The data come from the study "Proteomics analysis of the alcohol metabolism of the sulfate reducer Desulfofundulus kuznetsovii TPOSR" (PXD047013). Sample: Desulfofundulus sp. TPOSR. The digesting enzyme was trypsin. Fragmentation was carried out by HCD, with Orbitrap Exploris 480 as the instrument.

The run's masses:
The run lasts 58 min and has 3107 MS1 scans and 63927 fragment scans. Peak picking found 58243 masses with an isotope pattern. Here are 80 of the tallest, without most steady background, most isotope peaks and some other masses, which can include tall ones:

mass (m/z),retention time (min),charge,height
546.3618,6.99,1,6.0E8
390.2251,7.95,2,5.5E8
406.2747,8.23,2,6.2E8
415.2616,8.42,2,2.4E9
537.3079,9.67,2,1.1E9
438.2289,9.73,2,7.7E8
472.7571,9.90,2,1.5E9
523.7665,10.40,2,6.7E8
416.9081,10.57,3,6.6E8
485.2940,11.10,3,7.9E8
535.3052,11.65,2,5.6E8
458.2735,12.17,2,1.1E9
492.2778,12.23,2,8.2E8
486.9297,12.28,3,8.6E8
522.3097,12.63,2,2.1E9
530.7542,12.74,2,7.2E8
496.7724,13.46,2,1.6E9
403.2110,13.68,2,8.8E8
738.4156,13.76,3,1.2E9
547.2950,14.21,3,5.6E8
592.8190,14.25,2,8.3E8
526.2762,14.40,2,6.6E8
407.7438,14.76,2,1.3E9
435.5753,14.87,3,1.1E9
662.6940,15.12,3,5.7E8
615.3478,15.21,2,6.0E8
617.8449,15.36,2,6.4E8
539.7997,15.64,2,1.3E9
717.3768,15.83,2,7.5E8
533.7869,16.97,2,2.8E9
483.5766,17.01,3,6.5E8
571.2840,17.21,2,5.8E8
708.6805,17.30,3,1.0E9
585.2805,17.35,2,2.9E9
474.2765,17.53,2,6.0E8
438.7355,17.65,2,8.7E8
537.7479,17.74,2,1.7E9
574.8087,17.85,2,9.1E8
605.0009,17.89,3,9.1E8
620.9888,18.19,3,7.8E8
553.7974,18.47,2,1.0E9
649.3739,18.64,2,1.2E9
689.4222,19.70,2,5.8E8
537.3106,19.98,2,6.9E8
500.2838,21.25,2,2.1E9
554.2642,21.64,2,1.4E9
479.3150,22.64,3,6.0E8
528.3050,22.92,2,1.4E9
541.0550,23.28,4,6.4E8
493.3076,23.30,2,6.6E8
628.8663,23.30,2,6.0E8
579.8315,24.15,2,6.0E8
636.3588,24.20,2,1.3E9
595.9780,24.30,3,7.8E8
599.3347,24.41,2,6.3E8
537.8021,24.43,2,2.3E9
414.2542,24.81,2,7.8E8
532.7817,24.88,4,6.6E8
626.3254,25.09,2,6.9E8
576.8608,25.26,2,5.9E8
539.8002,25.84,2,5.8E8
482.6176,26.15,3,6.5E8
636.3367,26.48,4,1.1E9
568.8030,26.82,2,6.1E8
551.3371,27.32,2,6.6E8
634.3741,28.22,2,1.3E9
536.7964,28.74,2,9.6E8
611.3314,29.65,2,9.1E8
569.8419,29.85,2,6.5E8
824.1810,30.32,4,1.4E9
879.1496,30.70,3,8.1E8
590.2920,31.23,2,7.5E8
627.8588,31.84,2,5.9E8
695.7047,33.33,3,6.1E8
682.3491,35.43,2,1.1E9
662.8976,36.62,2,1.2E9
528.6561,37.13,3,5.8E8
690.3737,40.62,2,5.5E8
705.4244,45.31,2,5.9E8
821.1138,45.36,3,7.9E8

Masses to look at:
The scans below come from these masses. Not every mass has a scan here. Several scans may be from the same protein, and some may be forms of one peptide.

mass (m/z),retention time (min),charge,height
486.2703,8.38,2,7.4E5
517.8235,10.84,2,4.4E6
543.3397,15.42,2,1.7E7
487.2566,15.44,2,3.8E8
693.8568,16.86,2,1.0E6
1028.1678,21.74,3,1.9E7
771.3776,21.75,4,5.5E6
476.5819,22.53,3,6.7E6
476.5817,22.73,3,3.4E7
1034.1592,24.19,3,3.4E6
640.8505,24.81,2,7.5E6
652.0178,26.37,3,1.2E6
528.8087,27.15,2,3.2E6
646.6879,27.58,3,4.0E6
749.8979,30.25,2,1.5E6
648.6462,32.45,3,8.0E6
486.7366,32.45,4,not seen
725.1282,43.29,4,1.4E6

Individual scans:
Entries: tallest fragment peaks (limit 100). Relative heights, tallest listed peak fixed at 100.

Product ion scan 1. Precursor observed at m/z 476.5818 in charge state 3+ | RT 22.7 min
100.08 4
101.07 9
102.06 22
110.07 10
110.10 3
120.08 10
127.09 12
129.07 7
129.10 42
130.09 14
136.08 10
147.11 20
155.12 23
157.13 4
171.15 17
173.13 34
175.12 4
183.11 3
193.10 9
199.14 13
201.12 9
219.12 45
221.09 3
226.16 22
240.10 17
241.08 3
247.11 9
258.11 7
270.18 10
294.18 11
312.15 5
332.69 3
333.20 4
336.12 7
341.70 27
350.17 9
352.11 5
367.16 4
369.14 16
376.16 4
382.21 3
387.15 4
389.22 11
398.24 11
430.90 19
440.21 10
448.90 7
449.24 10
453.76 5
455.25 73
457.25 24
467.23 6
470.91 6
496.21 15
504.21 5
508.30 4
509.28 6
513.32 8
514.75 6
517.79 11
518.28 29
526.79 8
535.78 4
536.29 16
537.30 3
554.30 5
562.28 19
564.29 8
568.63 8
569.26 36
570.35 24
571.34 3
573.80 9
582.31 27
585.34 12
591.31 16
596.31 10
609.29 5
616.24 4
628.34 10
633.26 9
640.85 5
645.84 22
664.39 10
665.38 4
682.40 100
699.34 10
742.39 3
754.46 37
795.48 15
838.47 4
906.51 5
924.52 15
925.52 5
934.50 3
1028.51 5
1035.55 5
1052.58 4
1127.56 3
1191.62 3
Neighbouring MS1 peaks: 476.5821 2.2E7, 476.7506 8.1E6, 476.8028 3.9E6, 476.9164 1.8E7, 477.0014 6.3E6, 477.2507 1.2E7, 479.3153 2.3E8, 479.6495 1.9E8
What each peak is:
* 147.11 = y1 +K
* 294.18 = y2 +F
* 457.25 = y3 +Y
* 585.34 = y4 +K
* 682.40 = y5 +P
* 341.70 = y5^2
* 795.48 = y6 +L
* 398.24 = y6^2
* 924.52 = y7 +E
* 1052.58 = y8 +Q
* 526.79 = y8^2
* 591.31 = y9^2 +E
* 640.85 = y10^2 +V
* 247.11 = b2 +M[Oxidation]V
* 376.16 = b3 +E
* 504.21 = b4 +Q
* 633.26 = b5 +E
* 129.10 = y1-H2O
* 130.09 = y1-NH3
* 906.51 = y7-H2O
* 453.76 = y7-H2O^2
* 1035.55 = y8-NH3
* 517.79 = y8-H2O^2
* 518.28 = y8-NH3^2
* 582.31 = y9-H2O^2
* 183.11 = b2-CH4SO
* 312.15 = b3-CH4SO
* 440.21 = b4-CH4SO
* 569.26 = b5-CH4SO
* 616.24 = b5-NH3
* 219.12 = a2
* 455.25 = precursor-CH4SO^3
* 470.91 = precursor-NH3^3
* 369.14 = internal EQE-H2O
* 387.15 = internal EQE
* 389.22 = internal PKY
* 536.29 = internal PKYF
* 101.07 = imm(Q)
* 102.06 = imm(E)
* 120.08 = imm(F)
* 136.08 = imm(Y)
Proposed peptide: M[Oxidation]VEQELPKYFK (0.99)
Source protein: 2-oxoglutarate ferredoxin oxidoreductase subunit beta (SAMN02745219_02101, A0A1M6HU90, Desulfofundulus thermosubterraneus)

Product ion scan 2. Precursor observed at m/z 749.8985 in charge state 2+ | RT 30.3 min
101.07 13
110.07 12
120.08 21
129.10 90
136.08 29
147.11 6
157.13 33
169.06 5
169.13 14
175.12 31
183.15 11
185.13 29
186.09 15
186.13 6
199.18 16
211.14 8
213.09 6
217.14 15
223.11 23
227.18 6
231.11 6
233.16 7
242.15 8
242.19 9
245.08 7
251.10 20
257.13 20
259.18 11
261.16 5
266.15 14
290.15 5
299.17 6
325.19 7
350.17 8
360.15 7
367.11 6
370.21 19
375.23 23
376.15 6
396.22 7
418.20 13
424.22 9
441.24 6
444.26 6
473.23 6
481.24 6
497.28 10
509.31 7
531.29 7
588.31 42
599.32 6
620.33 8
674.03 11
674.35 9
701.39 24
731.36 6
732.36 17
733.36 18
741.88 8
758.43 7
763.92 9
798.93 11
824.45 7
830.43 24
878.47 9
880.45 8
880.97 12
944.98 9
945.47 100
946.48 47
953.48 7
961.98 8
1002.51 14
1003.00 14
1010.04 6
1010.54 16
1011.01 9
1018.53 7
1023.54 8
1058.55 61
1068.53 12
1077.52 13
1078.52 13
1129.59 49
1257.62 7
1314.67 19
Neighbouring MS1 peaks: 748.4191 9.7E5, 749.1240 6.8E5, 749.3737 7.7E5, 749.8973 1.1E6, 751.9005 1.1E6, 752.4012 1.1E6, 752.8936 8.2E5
What each peak is:
* 175.12 = y1 +R
* 290.15 = y2 +D
* 418.20 = y3 +Q
* 531.29 = y4 +I
* 588.31 = y5 +G
* 701.39 = y6 +L
* 830.43 = y7 +E
* 945.47 = y8 +D
* 473.23 = y8^2
* 1058.55 = y9 +I
* 1129.59 = y10 +A
* 1314.67 = y12 +GQ
* 185.13 = b2 +AL
* 242.15 = b3 +G
* 370.21 = b4 +Q
* 441.24 = b5 +A
* 620.33 = y11-H2O^2
* 424.22 = b5-NH3
* 157.13 = a2
* 257.13 = internal GQA
* 299.17 = internal LGQ
* 101.07 = imm(Q)
* 186.13 = b2 iso1
Proposed peptide: ALGQAIDELGIQDR (0.99)
Source protein: 2-oxoglutarate ferredoxin oxidoreductase subunit beta (SAMN02745219_02101, A0A1M6HU90, Desulfofundulus thermosubterraneus)

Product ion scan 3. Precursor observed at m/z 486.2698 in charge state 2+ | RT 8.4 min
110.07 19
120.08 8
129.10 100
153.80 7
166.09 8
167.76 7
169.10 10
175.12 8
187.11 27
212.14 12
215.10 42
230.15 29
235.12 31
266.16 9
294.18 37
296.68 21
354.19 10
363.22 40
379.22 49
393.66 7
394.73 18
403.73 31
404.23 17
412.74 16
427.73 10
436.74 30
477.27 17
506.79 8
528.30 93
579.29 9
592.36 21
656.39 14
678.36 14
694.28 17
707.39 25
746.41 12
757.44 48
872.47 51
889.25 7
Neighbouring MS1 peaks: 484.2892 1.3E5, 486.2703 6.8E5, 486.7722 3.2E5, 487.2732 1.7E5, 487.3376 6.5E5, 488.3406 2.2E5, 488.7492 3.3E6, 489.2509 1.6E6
What each peak is:
* 166.09 = y1 +F
* 294.18 = y2 +K
* 528.30 = y4 +PH
* 656.39 = y5 +K
* 757.44 = y6 +T
* 379.22 = y6^2
* 872.47 = y7 +D
* 436.74 = y7^2
* 215.10 = b2 +VD
* 678.36 = b6
* 403.73 = b7^2 +K
* 427.73 = y7-H2O^2
* 394.73 = b7-H2O^2
* 187.11 = a2
* 477.27 = precursor-H2O^2
* 212.14 = internal TK-H2O
* 230.15 = internal TK
* 235.12 = internal PH
* 266.16 = internal HK
* 363.22 = internal KPH
* 110.07 = imm(H)
* 120.08 = imm(F)
Proposed peptide: VDTKPHKF (0.99)
Source protein: 2-oxoglutarate ferredoxin oxidoreductase subunit beta (SAMN02745219_02101, A0A1M6HU90, Desulfofundulus thermosubterraneus)

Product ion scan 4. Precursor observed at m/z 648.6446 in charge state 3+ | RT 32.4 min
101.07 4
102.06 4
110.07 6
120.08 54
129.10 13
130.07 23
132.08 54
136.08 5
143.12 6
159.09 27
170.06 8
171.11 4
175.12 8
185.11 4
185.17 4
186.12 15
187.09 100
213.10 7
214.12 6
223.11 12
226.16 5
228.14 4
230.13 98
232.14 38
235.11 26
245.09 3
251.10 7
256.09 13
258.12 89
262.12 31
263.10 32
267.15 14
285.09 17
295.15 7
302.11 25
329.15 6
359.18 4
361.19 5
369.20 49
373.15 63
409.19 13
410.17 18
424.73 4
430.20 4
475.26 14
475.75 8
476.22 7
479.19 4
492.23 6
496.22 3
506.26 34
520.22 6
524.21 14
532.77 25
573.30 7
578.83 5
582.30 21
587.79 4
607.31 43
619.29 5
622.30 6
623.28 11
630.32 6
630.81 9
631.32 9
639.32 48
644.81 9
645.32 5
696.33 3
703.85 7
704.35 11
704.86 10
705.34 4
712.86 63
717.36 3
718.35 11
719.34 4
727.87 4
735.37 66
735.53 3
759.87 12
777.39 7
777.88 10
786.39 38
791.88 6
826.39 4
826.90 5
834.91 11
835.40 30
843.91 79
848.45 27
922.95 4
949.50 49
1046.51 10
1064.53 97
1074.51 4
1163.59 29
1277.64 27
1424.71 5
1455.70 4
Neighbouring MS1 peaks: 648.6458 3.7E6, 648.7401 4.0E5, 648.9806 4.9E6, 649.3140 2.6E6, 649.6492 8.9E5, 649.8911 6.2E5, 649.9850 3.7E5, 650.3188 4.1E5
What each peak is:
* 175.12 = y1 +R
* 232.14 = y2 +G
* 369.20 = y3 +H
* 506.26 = y4 +H
* 607.31 = y5 +T
* 735.37 = y6 +Q
* 848.45 = y7 +I
* 424.73 = y7^2
* 949.50 = y8 +T
* 1064.53 = y9 +D
* 532.77 = y9^2
* 1163.59 = y10 +V
* 582.30 = y10^2
* 1277.64 = y11 +N
* 639.32 = y11^2
* 1424.71 = y12 +F
* 712.86 = y12^2
* 786.39 = y13^2 +F
* 843.91 = y14^2 +D
* 258.12 = b2 +AW
* 373.15 = b3 +D
* 520.22 = b4 +F
* 717.36 = y6-H2O
* 718.35 = y6-NH3
* 359.18 = y6-H2O^2
* 1046.51 = y9-H2O
* 573.30 = y10-H2O^2
* 630.32 = y11-H2O^2
* 630.81 = y11-NH3^2
* 703.85 = y12-H2O^2
* 704.35 = y12-NH3^2
* 777.39 = y13-H2O^2
* 777.88 = y13-NH3^2
* 834.91 = y14-H2O^2
* 835.40 = y14-NH3^2
* 230.13 = a2
* 492.23 = a4
* 186.12 = internal NV-CO
* 214.12 = internal NV
* 235.11 = internal DF-CO
* 262.12 = internal FN
* 263.10 = internal DF
* 267.15 = internal FF-CO
* 295.15 = internal FF
* 302.11 = internal WD
* 329.15 = internal NVD
* 361.19 = internal FNV
* 409.19 = internal FFN
* 410.17 = internal DFF
* 430.20 = internal NVDT
* 476.22 = internal FNVD
* 101.07 = imm(Q)
* 110.07 = imm(H)
* 120.08 = imm(F)
* 159.09 = imm(W)
Proposed peptide: AWDFFNVDTIQTHHGR (0.99)
Source protein: 2-oxoglutarate ferredoxin oxidoreductase subunit beta (SAMN02745219_02101, A0A1M6HU90, Desulfofundulus thermosubterraneus)

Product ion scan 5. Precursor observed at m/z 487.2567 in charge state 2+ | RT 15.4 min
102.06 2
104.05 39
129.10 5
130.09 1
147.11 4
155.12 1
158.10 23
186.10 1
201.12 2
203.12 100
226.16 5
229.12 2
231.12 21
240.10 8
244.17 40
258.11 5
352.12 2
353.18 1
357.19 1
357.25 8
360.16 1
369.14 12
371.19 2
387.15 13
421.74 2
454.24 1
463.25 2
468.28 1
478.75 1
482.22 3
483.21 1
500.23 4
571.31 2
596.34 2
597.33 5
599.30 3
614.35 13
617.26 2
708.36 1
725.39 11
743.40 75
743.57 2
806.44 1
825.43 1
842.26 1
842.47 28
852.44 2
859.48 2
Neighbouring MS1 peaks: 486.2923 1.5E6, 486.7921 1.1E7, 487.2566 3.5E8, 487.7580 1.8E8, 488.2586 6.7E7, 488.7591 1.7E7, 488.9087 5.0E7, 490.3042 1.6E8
What each peak is:
* 147.11 = y1 +K
* 244.17 = y2 +P
* 357.25 = y3 +L
* 614.35 = y5 +QE
* 743.40 = y6 +E
* 842.47 = y7 +V
* 421.74 = y7^2
* 231.12 = b2 +MV
* 360.16 = b3 +E
* 617.26 = b5 +QE
* 129.10 = y1-H2O
* 130.09 = y1-NH3
* 226.16 = y2-H2O
* 468.28 = y4-H2O
* 596.34 = y5-H2O
* 597.33 = y5-NH3
* 725.39 = y6-H2O
* 203.12 = a2
* 201.12 = internal VE-CO
* 229.12 = internal VE
* 240.10 = internal EQ-H2O
* 258.11 = internal EQ
* 353.18 = internal QEL-H2O
* 369.14 = internal EQE-H2O
* 371.19 = internal QEL
* 387.15 = internal EQE
* 500.23 = internal EQEL
* 102.06 = imm(E)
* 104.05 = imm(M)
Proposed peptide: MVEQELPK (0.99)
Source protein: 2-oxoglutarate ferredoxin oxidoreductase subunit beta (SAMN02745219_02101, A0A1M6HU90, Desulfofundulus thermosubterraneus)

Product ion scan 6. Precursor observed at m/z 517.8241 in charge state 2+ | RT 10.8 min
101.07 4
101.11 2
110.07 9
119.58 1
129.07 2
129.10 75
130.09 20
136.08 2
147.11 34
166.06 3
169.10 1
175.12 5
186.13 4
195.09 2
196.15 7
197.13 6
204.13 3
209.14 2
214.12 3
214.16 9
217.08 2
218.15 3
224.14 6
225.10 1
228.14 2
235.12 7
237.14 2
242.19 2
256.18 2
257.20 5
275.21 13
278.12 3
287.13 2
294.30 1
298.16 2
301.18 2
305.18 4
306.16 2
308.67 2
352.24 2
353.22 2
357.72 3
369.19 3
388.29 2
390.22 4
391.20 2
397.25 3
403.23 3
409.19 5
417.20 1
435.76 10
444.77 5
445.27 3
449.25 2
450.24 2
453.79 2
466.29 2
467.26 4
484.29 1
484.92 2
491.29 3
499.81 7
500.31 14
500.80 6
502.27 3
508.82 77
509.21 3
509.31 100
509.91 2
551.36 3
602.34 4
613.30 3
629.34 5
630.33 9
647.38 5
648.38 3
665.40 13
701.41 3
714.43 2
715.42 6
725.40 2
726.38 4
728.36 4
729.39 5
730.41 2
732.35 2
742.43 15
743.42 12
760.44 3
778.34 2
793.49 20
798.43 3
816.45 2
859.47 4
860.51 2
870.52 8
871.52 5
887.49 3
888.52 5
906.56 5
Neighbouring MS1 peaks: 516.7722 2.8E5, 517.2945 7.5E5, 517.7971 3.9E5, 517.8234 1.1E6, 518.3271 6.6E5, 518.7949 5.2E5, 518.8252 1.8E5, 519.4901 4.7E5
What each peak is:
* 147.11 = y1 +K
* 275.21 = y2 +K
* 388.29 = y3 +L
* 551.36 = y4 +Y
* 665.40 = y5 +N
* 793.49 = y6 +K
* 397.25 = y6^2
* 453.79 = y7^2 +L
* 484.29 = b4
* 760.44 = b6 +YL
* 444.77 = b7^2 +K
* 129.10 = y1-H2O
* 130.09 = y1-NH3
* 257.20 = y2-H2O
* 648.38 = y5-NH3
* 224.14 = b2-H2O
* 352.24 = b3-H2O
* 353.22 = b3-NH3
* 467.26 = b4-NH3
* 629.34 = b5-H2O
* 630.33 = b5-NH3
* 742.43 = b6-H2O
* 743.42 = b6-NH3
* 870.52 = b7-H2O
* 871.52 = b7-NH3
* 435.76 = b7-H2O^2
* 101.07 = a1
* 214.16 = a2
* 508.82 = precursor-H2O^2
* 509.31 = precursor-NH3^2
* 242.19 = internal LK
* 278.12 = internal NY
* 391.20 = internal NYL
* 101.11 = imm(K)
* 136.08 = imm(Y)
Proposed peptide: QLKNYLKK (0.99)
Source protein: 2-oxoglutarate ferredoxin oxidoreductase subunit beta (SAMN02745219_02101, A0A1M6HU90, Desulfofundulus thermosubterraneus)

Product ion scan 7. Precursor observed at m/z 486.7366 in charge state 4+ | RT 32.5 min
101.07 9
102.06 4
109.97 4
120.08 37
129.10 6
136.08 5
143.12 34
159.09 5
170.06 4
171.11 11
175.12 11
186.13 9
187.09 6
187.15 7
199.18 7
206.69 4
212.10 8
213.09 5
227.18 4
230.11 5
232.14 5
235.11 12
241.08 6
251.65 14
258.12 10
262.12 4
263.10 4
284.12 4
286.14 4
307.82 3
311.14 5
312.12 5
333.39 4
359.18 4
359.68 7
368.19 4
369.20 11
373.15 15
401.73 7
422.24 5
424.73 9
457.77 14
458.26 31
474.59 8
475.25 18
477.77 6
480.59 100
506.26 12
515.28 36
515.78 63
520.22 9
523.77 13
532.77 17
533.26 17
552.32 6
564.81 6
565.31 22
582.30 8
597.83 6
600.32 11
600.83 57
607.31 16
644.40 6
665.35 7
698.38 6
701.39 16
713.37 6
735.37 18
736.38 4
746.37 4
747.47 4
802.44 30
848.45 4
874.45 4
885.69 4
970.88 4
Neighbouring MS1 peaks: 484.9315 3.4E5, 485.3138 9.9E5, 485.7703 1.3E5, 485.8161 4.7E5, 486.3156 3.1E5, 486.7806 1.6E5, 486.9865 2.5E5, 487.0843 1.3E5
Same neutral mass as scan 4, at another charge and at about the same time. The peaks in common include scan 4's y3, y4, y5, y6, y7, y7^2, y9^2 and y10^2.
What each peak is:
* 175.12 = y1 +R
* 232.14 = y2 +G
* 369.20 = y3 +H
* 506.26 = y4 +H
* 607.31 = y5 +T
* 735.37 = y6 +Q
* 368.19 = y6^2
* 848.45 = y7 +I
* 424.73 = y7^2
* 475.25 = y8^2 +T
* 532.77 = y9^2 +D
* 582.30 = y10^2 +V
* 258.12 = b2 +AW
* 373.15 = b3 +D
* 520.22 = b4 +F
* 359.18 = y6-H2O^2
* 359.68 = y6-NH3^2
* 523.77 = y9-H2O^2
* 101.07 = imm(Q)
* 120.08 = imm(F)
* 159.09 = imm(W)
Proposed peptide: AWDFFNVDTIQTHHGR (0.99)
Source protein: 2-oxoglutarate ferredoxin oxidoreductase subunit beta (SAMN02745219_02101, A0A1M6HU90, Desulfofundulus thermosubterraneus)

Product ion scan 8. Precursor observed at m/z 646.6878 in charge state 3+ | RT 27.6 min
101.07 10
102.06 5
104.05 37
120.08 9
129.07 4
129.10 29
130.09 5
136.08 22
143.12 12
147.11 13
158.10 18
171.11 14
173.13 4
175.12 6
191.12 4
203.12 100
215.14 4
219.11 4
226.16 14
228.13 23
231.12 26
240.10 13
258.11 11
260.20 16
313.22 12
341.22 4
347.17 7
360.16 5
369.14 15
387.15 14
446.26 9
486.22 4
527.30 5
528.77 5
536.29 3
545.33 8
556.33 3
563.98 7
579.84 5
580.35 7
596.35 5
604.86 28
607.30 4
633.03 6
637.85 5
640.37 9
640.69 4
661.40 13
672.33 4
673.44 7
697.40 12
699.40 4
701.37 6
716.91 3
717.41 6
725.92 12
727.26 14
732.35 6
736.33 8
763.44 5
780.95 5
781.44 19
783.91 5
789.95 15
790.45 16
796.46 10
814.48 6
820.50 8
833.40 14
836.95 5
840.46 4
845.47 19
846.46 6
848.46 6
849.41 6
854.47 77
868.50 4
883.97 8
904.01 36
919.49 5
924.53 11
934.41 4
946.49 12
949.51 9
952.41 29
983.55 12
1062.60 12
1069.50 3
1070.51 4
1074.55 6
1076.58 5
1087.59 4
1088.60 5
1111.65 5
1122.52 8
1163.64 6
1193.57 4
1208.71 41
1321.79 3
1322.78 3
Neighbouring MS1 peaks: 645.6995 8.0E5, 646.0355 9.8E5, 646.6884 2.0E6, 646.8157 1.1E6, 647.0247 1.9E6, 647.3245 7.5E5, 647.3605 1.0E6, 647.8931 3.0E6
Against scan 5, the neutral mass is about 964.54 Da heavier. The peaks in common include scan 5's b2, b3 and y1. Shifted by that mass, divided by the ion's charge: scan 5's y2 to 1208.71 (y10 here), y3 to 1321.79 (y11 here), y7^2 to 904.01 (y15^2 here).
What each peak is:
* 147.11 = y1 +K
* 260.20 = y2 +I
* 446.26 = y4 +GE
* 545.33 = y5 +V
* 820.50 = y7 +FK
* 983.55 = y8 +Y
* 1111.65 = y9 +K
* 556.33 = y9^2
* 1208.71 = y10 +P
* 604.86 = y10^2
* 1321.79 = y11 +L
* 661.40 = y11^2
* 725.92 = y12^2 +E
* 789.95 = y13^2 +Q
* 854.47 = y14^2 +E
* 904.01 = y15^2 +V
* 231.12 = b2 +MV
* 360.16 = b3 +E
* 129.10 = y1-H2O
* 130.09 = y1-NH3
* 716.91 = y12-H2O^2
* 717.41 = y12-NH3^2
* 780.95 = y13-H2O^2
* 781.44 = y13-NH3^2
* 845.47 = y14-H2O^2
* 203.12 = a2
* 640.69 = precursor-H2O^3
* 226.16 = internal PK
* 240.10 = internal EQ-H2O
* 258.11 = internal EQ
* 369.14 = internal EQE-H2O
* 387.15 = internal EQE
* 486.22 = internal VEQE
* 536.29 = internal PKYF
* 101.07 = imm(Q)
* 102.06 = imm(E)
* 104.05 = imm(M)
* 120.08 = imm(F)
* 136.08 = imm(Y)
* 790.45 = y13^2 iso1
* 1322.78 = y11 iso1
Proposed peptide: MVEQELPKYFKVGEIK (0.99)
Source protein: 2-oxoglutarate ferredoxin oxidoreductase subunit beta (SAMN02745219_02101, A0A1M6HU90, Desulfofundulus thermosubterraneus)

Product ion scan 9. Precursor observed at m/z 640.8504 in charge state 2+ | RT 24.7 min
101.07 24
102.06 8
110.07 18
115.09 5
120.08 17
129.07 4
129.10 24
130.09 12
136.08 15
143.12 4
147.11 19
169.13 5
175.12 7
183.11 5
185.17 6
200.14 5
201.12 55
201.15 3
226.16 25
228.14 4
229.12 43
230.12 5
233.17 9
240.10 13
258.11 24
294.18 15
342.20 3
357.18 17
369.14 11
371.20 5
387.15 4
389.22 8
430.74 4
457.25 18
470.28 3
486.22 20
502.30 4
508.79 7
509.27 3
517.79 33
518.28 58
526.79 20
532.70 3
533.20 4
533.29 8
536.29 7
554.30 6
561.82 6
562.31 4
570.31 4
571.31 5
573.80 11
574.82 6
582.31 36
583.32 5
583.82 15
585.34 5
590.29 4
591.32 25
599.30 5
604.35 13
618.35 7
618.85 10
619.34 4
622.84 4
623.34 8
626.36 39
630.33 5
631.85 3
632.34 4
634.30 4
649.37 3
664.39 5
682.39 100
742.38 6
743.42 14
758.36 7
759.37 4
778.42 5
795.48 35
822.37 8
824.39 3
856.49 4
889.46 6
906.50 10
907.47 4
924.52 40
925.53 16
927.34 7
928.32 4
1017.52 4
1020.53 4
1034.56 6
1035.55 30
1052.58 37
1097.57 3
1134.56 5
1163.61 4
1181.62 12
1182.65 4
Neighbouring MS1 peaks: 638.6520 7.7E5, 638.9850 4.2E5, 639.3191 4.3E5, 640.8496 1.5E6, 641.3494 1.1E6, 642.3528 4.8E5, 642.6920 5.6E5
Compared with scan 1, the neutral mass is about 147.04 Da lighter. Shared peaks include that scan's y3, y4, y5, y6, y7, y8, y8^2 and y9^2. Shifted by that mass: that scan's b3 to 229.12 (b2 here), b4 to 357.18 (b3 here), b5 to 486.22 (b4 here).
What each peak is:
* 147.11 = y1 +K
* 294.18 = y2 +F
* 457.25 = y3 +Y
* 585.34 = y4 +K
* 682.39 = y5 +P
* 795.48 = y6 +L
* 924.52 = y7 +E
* 1052.58 = y8 +Q
* 526.79 = y8^2
* 1181.62 = y9 +E
* 591.32 = y9^2
* 229.12 = b2 +VE
* 357.18 = b3 +Q
* 486.22 = b4 +E
* 599.30 = b5 +L
* 129.10 = y1-H2O
* 130.09 = y1-NH3
* 906.50 = y7-H2O
* 1034.56 = y8-H2O
* 1035.55 = y8-NH3
* 517.79 = y8-H2O^2
* 518.28 = y8-NH3^2
* 1163.61 = y9-H2O
* 582.31 = y9-H2O^2
* 201.12 = a2
* 571.31 = a5
* 631.85 = precursor-H2O^2
* 632.34 = precursor-NH3^2
* 226.16 = internal PK
* 240.10 = internal EQ-H2O
* 258.11 = internal EQ
* 369.14 = internal EQE-H2O
* 387.15 = internal EQE
* 389.22 = internal PKY
* 502.30 = internal LPKY
* 536.29 = internal PKYF
* 101.07 = imm(Q)
* 102.06 = imm(E)
* 120.08 = imm(F)
* 136.08 = imm(Y)
Proposed peptide: VEQELPKYFK (0.99)
Source protein: 2-oxoglutarate ferredoxin oxidoreductase subunit beta (SAMN02745219_02101, A0A1M6HU90, Desulfofundulus thermosubterraneus)

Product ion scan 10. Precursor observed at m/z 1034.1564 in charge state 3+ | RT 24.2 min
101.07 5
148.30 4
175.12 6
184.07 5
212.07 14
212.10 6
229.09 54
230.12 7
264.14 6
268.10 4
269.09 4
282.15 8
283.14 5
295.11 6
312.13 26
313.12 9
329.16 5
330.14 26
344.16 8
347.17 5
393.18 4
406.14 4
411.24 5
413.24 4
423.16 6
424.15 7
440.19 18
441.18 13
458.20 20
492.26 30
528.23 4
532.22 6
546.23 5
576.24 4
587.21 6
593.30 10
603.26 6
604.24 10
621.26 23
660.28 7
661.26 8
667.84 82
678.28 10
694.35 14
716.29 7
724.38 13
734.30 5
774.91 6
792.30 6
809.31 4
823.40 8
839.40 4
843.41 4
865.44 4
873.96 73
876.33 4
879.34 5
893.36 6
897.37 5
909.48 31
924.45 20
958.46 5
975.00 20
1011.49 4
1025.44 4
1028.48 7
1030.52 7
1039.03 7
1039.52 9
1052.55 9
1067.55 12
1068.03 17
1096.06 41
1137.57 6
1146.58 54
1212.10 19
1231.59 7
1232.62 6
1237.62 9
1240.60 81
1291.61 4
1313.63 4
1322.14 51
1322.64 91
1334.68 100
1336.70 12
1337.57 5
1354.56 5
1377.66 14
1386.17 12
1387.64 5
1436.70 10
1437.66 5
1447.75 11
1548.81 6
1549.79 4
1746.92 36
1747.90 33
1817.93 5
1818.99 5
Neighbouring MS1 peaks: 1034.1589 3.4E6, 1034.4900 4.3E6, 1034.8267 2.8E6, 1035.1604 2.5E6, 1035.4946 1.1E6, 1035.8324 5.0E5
What each peak is:
* 175.12 = y1 +R
* 492.26 = y4 +PYG
* 593.30 = y5 +T
* 694.35 = y6 +T
* 823.40 = y7 +E
* 924.45 = y8 +T
* 1052.55 = y9 +K
* 1237.62 = y11 +GQ
* 1334.68 = y12 +P
* 667.84 = y12^2
* 1447.75 = y13 +L
* 724.38 = y13^2
* 1548.81 = y14 +T
* 774.91 = y14^2
* 1746.92 = y16 +PT
* 873.96 = y16^2
* 1817.93 = y17 +A
* 909.48 = y17^2
* 975.00 = y18^2 +M
* 1039.03 = y19^2 +Q
* 1067.55 = y20^2 +G
* 1096.06 = y21^2 +G
* 1146.58 = y22^2 +T
* 1212.10 = y23^2 +M
* 1240.60 = y24^2 +G
* 1322.14 = y25^2 +Y
* 1386.17 = y26^2 +Q
* 1436.70 = y27^2 +T
* 229.09 = b2 +NN
* 330.14 = b3 +T
* 458.20 = b4 +Q
* 621.26 = b5 +Y
* 678.28 = b6 +G
* 1354.56 = b13
* 865.44 = y16-NH3^2
* 1030.52 = y19-NH3^2
* 1137.57 = y22-H2O^2
* 1231.59 = y24-H2O^2
* 1313.63 = y25-NH3^2
* 1377.66 = y26-NH3^2
* 212.07 = b2-NH3
* 312.13 = b3-H2O
* 313.12 = b3-NH3
* 440.19 = b4-H2O
* 441.18 = b4-NH3
* 603.26 = b5-H2O
* 604.24 = b5-NH3
* 660.28 = b6-H2O
* 661.26 = b6-NH3
* 792.30 = b7-NH3
* 893.36 = b8-NH3
* 1028.48 = precursor-NH3^3
* 212.10 = internal TQ-H2O
* 230.12 = internal TQ
* 283.14 = internal PGQ
* 344.16 = internal NTQ
* 393.18 = internal TQY
* 411.24 = internal PGQK
* 413.24 = internal PTTL
* 101.07 = imm(Q)
* 1039.52 = y19^2 iso1
* 1322.64 = y25^2 iso1
Proposed peptide: NNTQYGMTGGQMAPTTLPGQKTETTPYGR (0.99)
Source protein: 2-oxoglutarate ferredoxin oxidoreductase subunit beta (SAMN02745219_02101, A0A1M6HU90, Desulfofundulus thermosubterraneus)

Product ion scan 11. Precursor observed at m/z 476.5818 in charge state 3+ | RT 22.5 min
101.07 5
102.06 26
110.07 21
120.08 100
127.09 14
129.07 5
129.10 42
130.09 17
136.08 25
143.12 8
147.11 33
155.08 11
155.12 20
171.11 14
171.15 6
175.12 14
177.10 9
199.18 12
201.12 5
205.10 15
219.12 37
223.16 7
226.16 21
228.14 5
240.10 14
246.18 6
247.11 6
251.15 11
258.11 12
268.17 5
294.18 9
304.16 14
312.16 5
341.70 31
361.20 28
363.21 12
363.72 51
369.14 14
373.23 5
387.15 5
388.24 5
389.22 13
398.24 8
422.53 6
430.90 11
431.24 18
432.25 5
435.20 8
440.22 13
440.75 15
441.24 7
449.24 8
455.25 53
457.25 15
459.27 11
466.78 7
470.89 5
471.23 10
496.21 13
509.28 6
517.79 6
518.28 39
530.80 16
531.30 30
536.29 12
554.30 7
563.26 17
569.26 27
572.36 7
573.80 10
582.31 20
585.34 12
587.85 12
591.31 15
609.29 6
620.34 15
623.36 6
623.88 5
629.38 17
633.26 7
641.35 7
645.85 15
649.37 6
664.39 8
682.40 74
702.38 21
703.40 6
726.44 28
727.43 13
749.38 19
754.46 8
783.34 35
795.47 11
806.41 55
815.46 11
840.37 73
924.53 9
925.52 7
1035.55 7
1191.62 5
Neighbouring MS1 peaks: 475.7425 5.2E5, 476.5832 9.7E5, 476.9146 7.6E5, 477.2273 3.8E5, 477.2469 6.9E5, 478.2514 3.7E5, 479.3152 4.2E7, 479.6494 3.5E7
Same precursor as scan 1 and at about the same time. Recurring here: scan 1's y3, y4, y5, y5^2, y6, y6^2, y7 and y9^2.
What each peak is:
* 147.11 = y1 +K
* 294.18 = y2 +F
* 457.25 = y3 +Y
* 585.34 = y4 +K
* 682.40 = y5 +P
* 341.70 = y5^2
* 795.47 = y6 +L
* 398.24 = y6^2
* 924.53 = y7 +E
* 591.31 = y9^2 +EQ
* 247.11 = b2 +M[Oxidation]V
* 633.26 = b5 +EQE
* 129.10 = y1-H2O
* 130.09 = y1-NH3
* 440.22 = y3-NH3
* 1035.55 = y8-NH3
* 517.79 = y8-H2O^2
* 518.28 = y8-NH3^2
* 582.31 = y9-H2O^2
* 312.16 = b3-CH4SO
* 569.26 = b5-CH4SO
* 219.12 = a2
* 455.25 = precursor-CH4SO^3
* 369.14 = internal EQE-H2O
* 387.15 = internal EQE
* 389.22 = internal PKY
* 536.29 = internal PKYF
* 101.07 = imm(Q)
* 102.06 = imm(E)
* 120.08 = imm(F)
* 136.08 = imm(Y)
Proposed peptide: M[Oxidation]VEQELPKYFK (0.99)
Source protein: 2-oxoglutarate ferredoxin oxidoreductase subunit beta (SAMN02745219_02101, A0A1M6HU90, Desulfofundulus thermosubterraneus)

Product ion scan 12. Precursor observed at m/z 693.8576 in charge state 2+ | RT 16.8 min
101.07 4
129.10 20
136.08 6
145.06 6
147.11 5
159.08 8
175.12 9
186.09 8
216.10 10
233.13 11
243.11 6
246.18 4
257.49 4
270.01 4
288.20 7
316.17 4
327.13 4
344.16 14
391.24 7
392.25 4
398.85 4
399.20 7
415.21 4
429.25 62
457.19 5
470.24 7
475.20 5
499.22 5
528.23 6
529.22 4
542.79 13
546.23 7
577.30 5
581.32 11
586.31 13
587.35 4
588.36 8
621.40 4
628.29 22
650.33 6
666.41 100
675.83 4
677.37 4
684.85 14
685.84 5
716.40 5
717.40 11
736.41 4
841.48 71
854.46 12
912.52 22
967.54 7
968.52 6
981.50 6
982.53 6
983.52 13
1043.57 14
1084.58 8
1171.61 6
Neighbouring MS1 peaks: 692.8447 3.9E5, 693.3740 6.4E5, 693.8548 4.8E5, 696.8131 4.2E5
What each peak is:
* 147.11 = y1 +K
* 429.25 = y4 +PGQ
* 841.48 = y8
* 912.52 = y9 +A
* 1043.57 = y10 +M
* 1171.61 = y11 +Q
* 586.31 = y11^2
* 159.08 = b2 +TG
* 216.10 = b3 +G
* 344.16 = b4 +Q
* 475.20 = b5 +M
* 546.23 = b6 +A
* 129.10 = y1-H2O
* 577.30 = y11-H2O^2
* 327.13 = b4-NH3
* 457.19 = b5-H2O
* 528.23 = b6-H2O
* 684.85 = precursor-H2O^2
* 186.09 = internal GQ
* 243.11 = internal GGQ
* 101.07 = imm(Q)
Proposed peptide: TGGQMAPTTLPGQK (0.99)
Source protein: 2-oxoglutarate ferredoxin oxidoreductase subunit beta (SAMN02745219_02101, A0A1M6HU90, Desulfofundulus thermosubterraneus)

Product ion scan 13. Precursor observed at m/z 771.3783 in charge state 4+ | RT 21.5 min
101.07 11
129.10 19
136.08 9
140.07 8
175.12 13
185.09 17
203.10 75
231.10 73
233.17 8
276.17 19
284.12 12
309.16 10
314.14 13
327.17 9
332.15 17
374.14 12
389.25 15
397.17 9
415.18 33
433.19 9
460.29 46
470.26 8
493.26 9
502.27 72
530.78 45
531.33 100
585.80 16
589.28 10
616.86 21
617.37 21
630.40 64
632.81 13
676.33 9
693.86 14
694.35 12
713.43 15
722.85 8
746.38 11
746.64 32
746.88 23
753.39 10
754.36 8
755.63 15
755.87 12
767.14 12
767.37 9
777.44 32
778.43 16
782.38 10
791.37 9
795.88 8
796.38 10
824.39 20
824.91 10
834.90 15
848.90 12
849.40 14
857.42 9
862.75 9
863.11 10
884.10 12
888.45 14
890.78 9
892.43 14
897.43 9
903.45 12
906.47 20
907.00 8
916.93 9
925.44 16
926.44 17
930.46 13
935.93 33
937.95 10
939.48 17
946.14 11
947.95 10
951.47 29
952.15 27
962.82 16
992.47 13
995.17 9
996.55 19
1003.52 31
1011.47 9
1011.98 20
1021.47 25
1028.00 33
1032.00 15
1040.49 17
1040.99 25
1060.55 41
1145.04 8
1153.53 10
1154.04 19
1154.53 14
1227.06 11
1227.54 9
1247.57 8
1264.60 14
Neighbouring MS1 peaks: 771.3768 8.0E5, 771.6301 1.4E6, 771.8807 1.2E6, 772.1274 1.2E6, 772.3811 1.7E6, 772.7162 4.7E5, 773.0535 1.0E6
What each peak is:
* 175.12 = y1 +R
* 276.17 = y2 +T
* 389.25 = y3 +I
* 460.29 = y4 +A
* 531.33 = y5 +A
* 630.40 = y6 +V
* 777.44 = y7 +M[Oxidation]
* 906.47 = y8 +E
* 1003.52 = y9 +P
* 502.27 = y9^2
* 1060.55 = y10 +G
* 530.78 = y10^2
* 693.86 = y13^2 +PTQ
* 884.10 = y24^3
* 951.47 = y26^3 +TT
* 231.10 = b2 +TE
* 332.15 = b3 +T
* 433.19 = b4 +T
* 1021.47 = b9
* 1247.57 = b11 +PE
* 767.37 = b14^2 +KTG
* 848.90 = b15^2 +Y
* 897.43 = b16^2 +P
* 947.95 = b17^2 +T
* 1011.98 = b18^2 +Q
* 1040.49 = b19^2 +G
* 1153.53 = b21^2 +PE
* 1227.06 = b22^2 +M[Oxidation]
* 713.43 = y7-CH4SO
* 888.45 = y8-H2O
* 493.26 = y9-H2O^2
* 996.55 = y10-CH4SO
* 585.80 = y11-H2O^2
* 314.14 = b3-H2O
* 415.18 = b4-H2O
* 1145.04 = b21-NH3^2
* 203.10 = a2
* 284.12 = internal GPE
* 309.16 = internal PTQ-H2O
* 327.17 = internal PTQ
* 374.14 = internal PEM[Oxidation]
* 589.28 = internal PYGRD
* 676.33 = internal PEKTGY
* 101.07 = imm(Q)
* 136.08 = imm(Y)
* 849.40 = b15^2 iso1
* 1040.99 = b19^2 iso1
Proposed peptide: TETTPYGRDPEKTGYPTQGPEM[Oxidation]VAAITR (0.99)
Source protein: 2-oxoglutarate ferredoxin oxidoreductase subunit beta (SAMN02745219_02101, A0A1M6HU90, Desulfofundulus thermosubterraneus)

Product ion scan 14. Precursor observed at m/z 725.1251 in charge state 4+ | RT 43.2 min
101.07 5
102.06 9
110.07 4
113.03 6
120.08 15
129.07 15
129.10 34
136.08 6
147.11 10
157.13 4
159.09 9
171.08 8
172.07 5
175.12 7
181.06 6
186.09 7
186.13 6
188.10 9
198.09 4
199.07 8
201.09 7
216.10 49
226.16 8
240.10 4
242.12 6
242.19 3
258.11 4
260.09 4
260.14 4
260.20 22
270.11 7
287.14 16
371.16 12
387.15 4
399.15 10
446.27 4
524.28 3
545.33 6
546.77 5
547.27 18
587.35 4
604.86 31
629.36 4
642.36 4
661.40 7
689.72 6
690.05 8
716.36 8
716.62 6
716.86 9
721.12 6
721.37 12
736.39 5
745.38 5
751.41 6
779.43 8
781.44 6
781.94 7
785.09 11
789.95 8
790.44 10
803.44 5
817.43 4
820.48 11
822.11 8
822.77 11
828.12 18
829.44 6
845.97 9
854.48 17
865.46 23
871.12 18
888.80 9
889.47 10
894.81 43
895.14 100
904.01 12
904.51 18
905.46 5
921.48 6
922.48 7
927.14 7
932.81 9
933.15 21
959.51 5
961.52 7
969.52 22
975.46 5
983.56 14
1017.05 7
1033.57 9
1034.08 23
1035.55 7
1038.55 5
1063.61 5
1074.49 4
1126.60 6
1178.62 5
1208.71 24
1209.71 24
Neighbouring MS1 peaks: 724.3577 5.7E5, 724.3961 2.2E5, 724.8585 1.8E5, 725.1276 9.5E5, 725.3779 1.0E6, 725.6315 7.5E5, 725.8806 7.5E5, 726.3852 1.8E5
Relative to scan 8, the neutral mass is about 959.43 Da heavier. Recurring here: scan 8's y7, y8, y10, y10^2, y11^2, y13^2, y14^2 and y15^2.
What each peak is:
* 147.11 = y1 +K
* 260.20 = y2 +I
* 446.27 = y4 +GE
* 545.33 = y5 +V
* 820.48 = y7 +FK
* 983.56 = y8 +Y
* 1208.71 = y10 +PK
* 604.86 = y10^2
* 661.40 = y11^2 +L
* 789.95 = y13^2 +QE
* 854.48 = y14^2 +E
* 904.01 = y15^2 +V
* 969.52 = y16^2 +M
* 1033.57 = y17^2 +K
* 1126.60 = y18^2 +W
* 751.41 = y18^3
* 785.09 = y19^3 +T
* 828.12 = y20^3 +E
* 871.12 = y21^3 +E
* 894.81 = y22^3 +A
* 932.81 = y23^3 +N
* 216.10 = b2 +TN
* 287.14 = b3 +A
* 129.10 = y1-H2O
* 242.19 = y2-H2O
* 781.44 = y13-NH3^2
* 845.97 = y14-NH3^2
* 198.09 = b2-H2O
* 199.07 = b2-NH3
* 270.11 = b3-NH3
* 399.15 = b4-NH3
* 188.10 = a2
* 186.09 = internal NA
* 201.09 = internal AE
* 226.16 = internal PK
* 240.10 = internal EQ-H2O
* 258.11 = internal EQ
* 387.15 = internal EQE
* 547.27 = internal TWKM
* 101.07 = imm(Q)
* 102.06 = imm(E)
* 120.08 = imm(F)
* 136.08 = imm(Y)
* 159.09 = imm(W)
* 781.94 = y13-NH3^2 iso1
* 895.14 = y22^3 iso1
* 904.51 = y15^2 iso1
* 933.15 = y23^3 iso1
* 1209.71 = y10 iso1
Proposed peptide: TNAEETWKMVEQELPKYFKVGEIK (0.99)
Source protein: 2-oxoglutarate ferredoxin oxidoreductase subunit beta (SAMN02745219_02101, A0A1M6HU90, Desulfofundulus thermosubterraneus)

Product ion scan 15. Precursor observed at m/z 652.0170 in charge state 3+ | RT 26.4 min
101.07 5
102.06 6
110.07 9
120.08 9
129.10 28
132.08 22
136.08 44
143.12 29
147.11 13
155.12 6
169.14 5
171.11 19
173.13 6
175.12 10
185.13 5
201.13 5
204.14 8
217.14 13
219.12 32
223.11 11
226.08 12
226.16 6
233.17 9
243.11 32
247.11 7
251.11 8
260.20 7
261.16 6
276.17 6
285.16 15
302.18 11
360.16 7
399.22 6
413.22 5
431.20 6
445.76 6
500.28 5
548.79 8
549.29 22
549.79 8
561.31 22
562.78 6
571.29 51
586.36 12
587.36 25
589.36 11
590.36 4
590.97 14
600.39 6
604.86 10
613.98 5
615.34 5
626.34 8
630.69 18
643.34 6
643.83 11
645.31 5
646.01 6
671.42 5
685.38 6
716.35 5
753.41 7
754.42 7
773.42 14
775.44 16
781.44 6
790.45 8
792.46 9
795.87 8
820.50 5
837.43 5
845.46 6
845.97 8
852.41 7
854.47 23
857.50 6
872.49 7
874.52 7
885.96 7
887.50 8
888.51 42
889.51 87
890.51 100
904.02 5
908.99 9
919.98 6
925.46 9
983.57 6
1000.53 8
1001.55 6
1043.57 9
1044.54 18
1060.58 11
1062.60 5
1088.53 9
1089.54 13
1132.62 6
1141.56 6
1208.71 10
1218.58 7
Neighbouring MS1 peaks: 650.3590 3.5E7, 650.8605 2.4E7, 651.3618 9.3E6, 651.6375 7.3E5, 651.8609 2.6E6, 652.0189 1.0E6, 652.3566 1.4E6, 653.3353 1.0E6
Compared with scan 8, this peptide measures about 15.99 Da heavier. Recurring here: scan 8's y1, y2, y7, y8, y10, y10^2, y14^2 and y15^2.
What each peak is:
* 147.11 = y1 +K
* 260.20 = y2 +I
* 820.50 = y7
* 983.57 = y8 +Y
* 1208.71 = y10 +PK
* 604.86 = y10^2
* 854.47 = y14^2
* 904.02 = y15^2 +V
* 247.11 = b2 +M[Oxidation]V
* 129.10 = y1-H2O
* 781.44 = y13-NH3^2
* 845.46 = y14-H2O^2
* 845.97 = y14-NH3^2
* 219.12 = a2
* 630.69 = precursor-CH4SO^3
* 101.07 = imm(Q)
* 102.06 = imm(E)
* 120.08 = imm(F)
* 136.08 = imm(Y)
Proposed peptide: M[Oxidation]VEQELPKYFKVGEIK (0.90)
Source protein: 2-oxoglutarate ferredoxin oxidoreductase subunit beta (SAMN02745219_02101, A0A1M6HU90, Desulfofundulus thermosubterraneus)

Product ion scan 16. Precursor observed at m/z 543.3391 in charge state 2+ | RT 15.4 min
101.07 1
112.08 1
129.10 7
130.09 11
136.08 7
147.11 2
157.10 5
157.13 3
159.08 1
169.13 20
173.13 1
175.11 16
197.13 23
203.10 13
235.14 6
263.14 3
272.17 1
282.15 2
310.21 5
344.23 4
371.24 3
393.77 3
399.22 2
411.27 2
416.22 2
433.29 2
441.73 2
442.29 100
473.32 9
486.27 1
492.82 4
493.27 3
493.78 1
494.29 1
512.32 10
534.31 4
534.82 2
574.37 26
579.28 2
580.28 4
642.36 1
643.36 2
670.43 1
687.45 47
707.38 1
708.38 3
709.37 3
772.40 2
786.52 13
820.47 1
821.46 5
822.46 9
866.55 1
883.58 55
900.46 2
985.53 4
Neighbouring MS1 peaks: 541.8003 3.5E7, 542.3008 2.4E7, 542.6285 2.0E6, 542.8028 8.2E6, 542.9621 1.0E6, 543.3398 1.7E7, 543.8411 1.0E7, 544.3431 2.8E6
What each peak is:
* 473.32 = y4
* 574.37 = y5 +T
* 687.45 = y6 +I
* 344.23 = y6^2
* 786.52 = y7 +V
* 393.77 = y7^2
* 883.58 = y8 +P
* 442.29 = y8^2
* 203.10 = b2 +TT
* 399.22 = b4 +PV
* 670.43 = y6-NH3
* 866.55 = y8-NH3
* 433.29 = y8-H2O^2
* 282.15 = b3-H2O
* 175.11 = a2
* 534.82 = precursor-NH3^2
* 159.08 = internal TG
* 169.13 = internal PV-CO
* 197.13 = internal PV
* 310.21 = internal PVI
Proposed peptide: TTPVITGLKR (0.99)
Source protein: 2-oxoglutarate ferredoxin oxidoreductase subunit beta (SAMN02745219_02101, A0A1M6HU90, Desulfofundulus thermosubterraneus)

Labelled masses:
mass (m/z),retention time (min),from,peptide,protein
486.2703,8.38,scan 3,VDTKPHKF,2-oxoglutarate ferredoxin oxidoreductase subunit beta (A0A1M6HU90)
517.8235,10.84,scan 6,QLKNYLKK,2-oxoglutarate ferredoxin oxidoreductase subunit beta (A0A1M6HU90)
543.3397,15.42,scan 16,TTPVITGLKR,2-oxoglutarate ferredoxin oxidoreductase subunit beta (A0A1M6HU90)
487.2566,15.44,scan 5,MVEQELPK,2-oxoglutarate ferredoxin oxidoreductase subunit beta (A0A1M6HU90)
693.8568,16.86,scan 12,TGGQMAPTTLPGQK,2-oxoglutarate ferredoxin oxidoreductase subunit beta (A0A1M6HU90)
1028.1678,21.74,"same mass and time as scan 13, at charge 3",TETTPYGRDPEKTGYPTQGPEM[Oxidation]VAAITR,2-oxoglutarate ferredoxin oxidoreductase subunit beta (A0A1M6HU90)
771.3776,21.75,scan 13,TETTPYGRDPEKTGYPTQGPEM[Oxidation]VAAITR,2-oxoglutarate ferredoxin oxidoreductase subunit beta (A0A1M6HU90)
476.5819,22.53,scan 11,M[Oxidation]VEQELPKYFK,2-oxoglutarate ferredoxin oxidoreductase subunit beta (A0A1M6HU90)
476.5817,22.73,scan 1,M[Oxidation]VEQELPKYFK,2-oxoglutarate ferredoxin oxidoreductase subunit beta (A0A1M6HU90)
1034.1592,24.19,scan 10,NNTQYGMTGGQMAPTTLPGQKTETTPYGR,2-oxoglutarate ferredoxin oxidoreductase subunit beta (A0A1M6HU90)
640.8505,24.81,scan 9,VEQELPKYFK,2-oxoglutarate ferredoxin oxidoreductase subunit beta (A0A1M6HU90)
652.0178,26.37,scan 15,M[Oxidation]VEQELPKYFKVGEIK,2-oxoglutarate ferredoxin oxidoreductase subunit beta (A0A1M6HU90)
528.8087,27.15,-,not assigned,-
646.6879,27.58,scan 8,MVEQELPKYFKVGEIK,2-oxoglutarate ferredoxin oxidoreductase subunit beta (A0A1M6HU90)
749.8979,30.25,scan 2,ALGQAIDELGIQDR,2-oxoglutarate ferredoxin oxidoreductase subunit beta (A0A1M6HU90)
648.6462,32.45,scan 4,AWDFFNVDTIQTHHGR,2-oxoglutarate ferredoxin oxidoreductase subunit beta (A0A1M6HU90)
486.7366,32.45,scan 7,AWDFFNVDTIQTHHGR,2-oxoglutarate ferredoxin oxidoreductase subunit beta (A0A1M6HU90)
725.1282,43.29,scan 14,TNAEETWKMVEQELPKYFKVGEIK,2-oxoglutarate ferredoxin oxidoreductase subunit beta (A0A1M6HU90)

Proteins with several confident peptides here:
- Scans 1, 2, 3, 4, 5, 6, 7, 8, 9, 10, 11, 12, 13, 14, 15 and 16: 13 peptides of 2-oxoglutarate ferredoxin oxidoreductase subunit beta (SAMN02745219_02101, A0A1M6HU90, Desulfofundulus thermosubterraneus). These scans cover residues 13-20, 32-45, 58-83, 123-171, 186-193 and 219-242 of its 254 residues.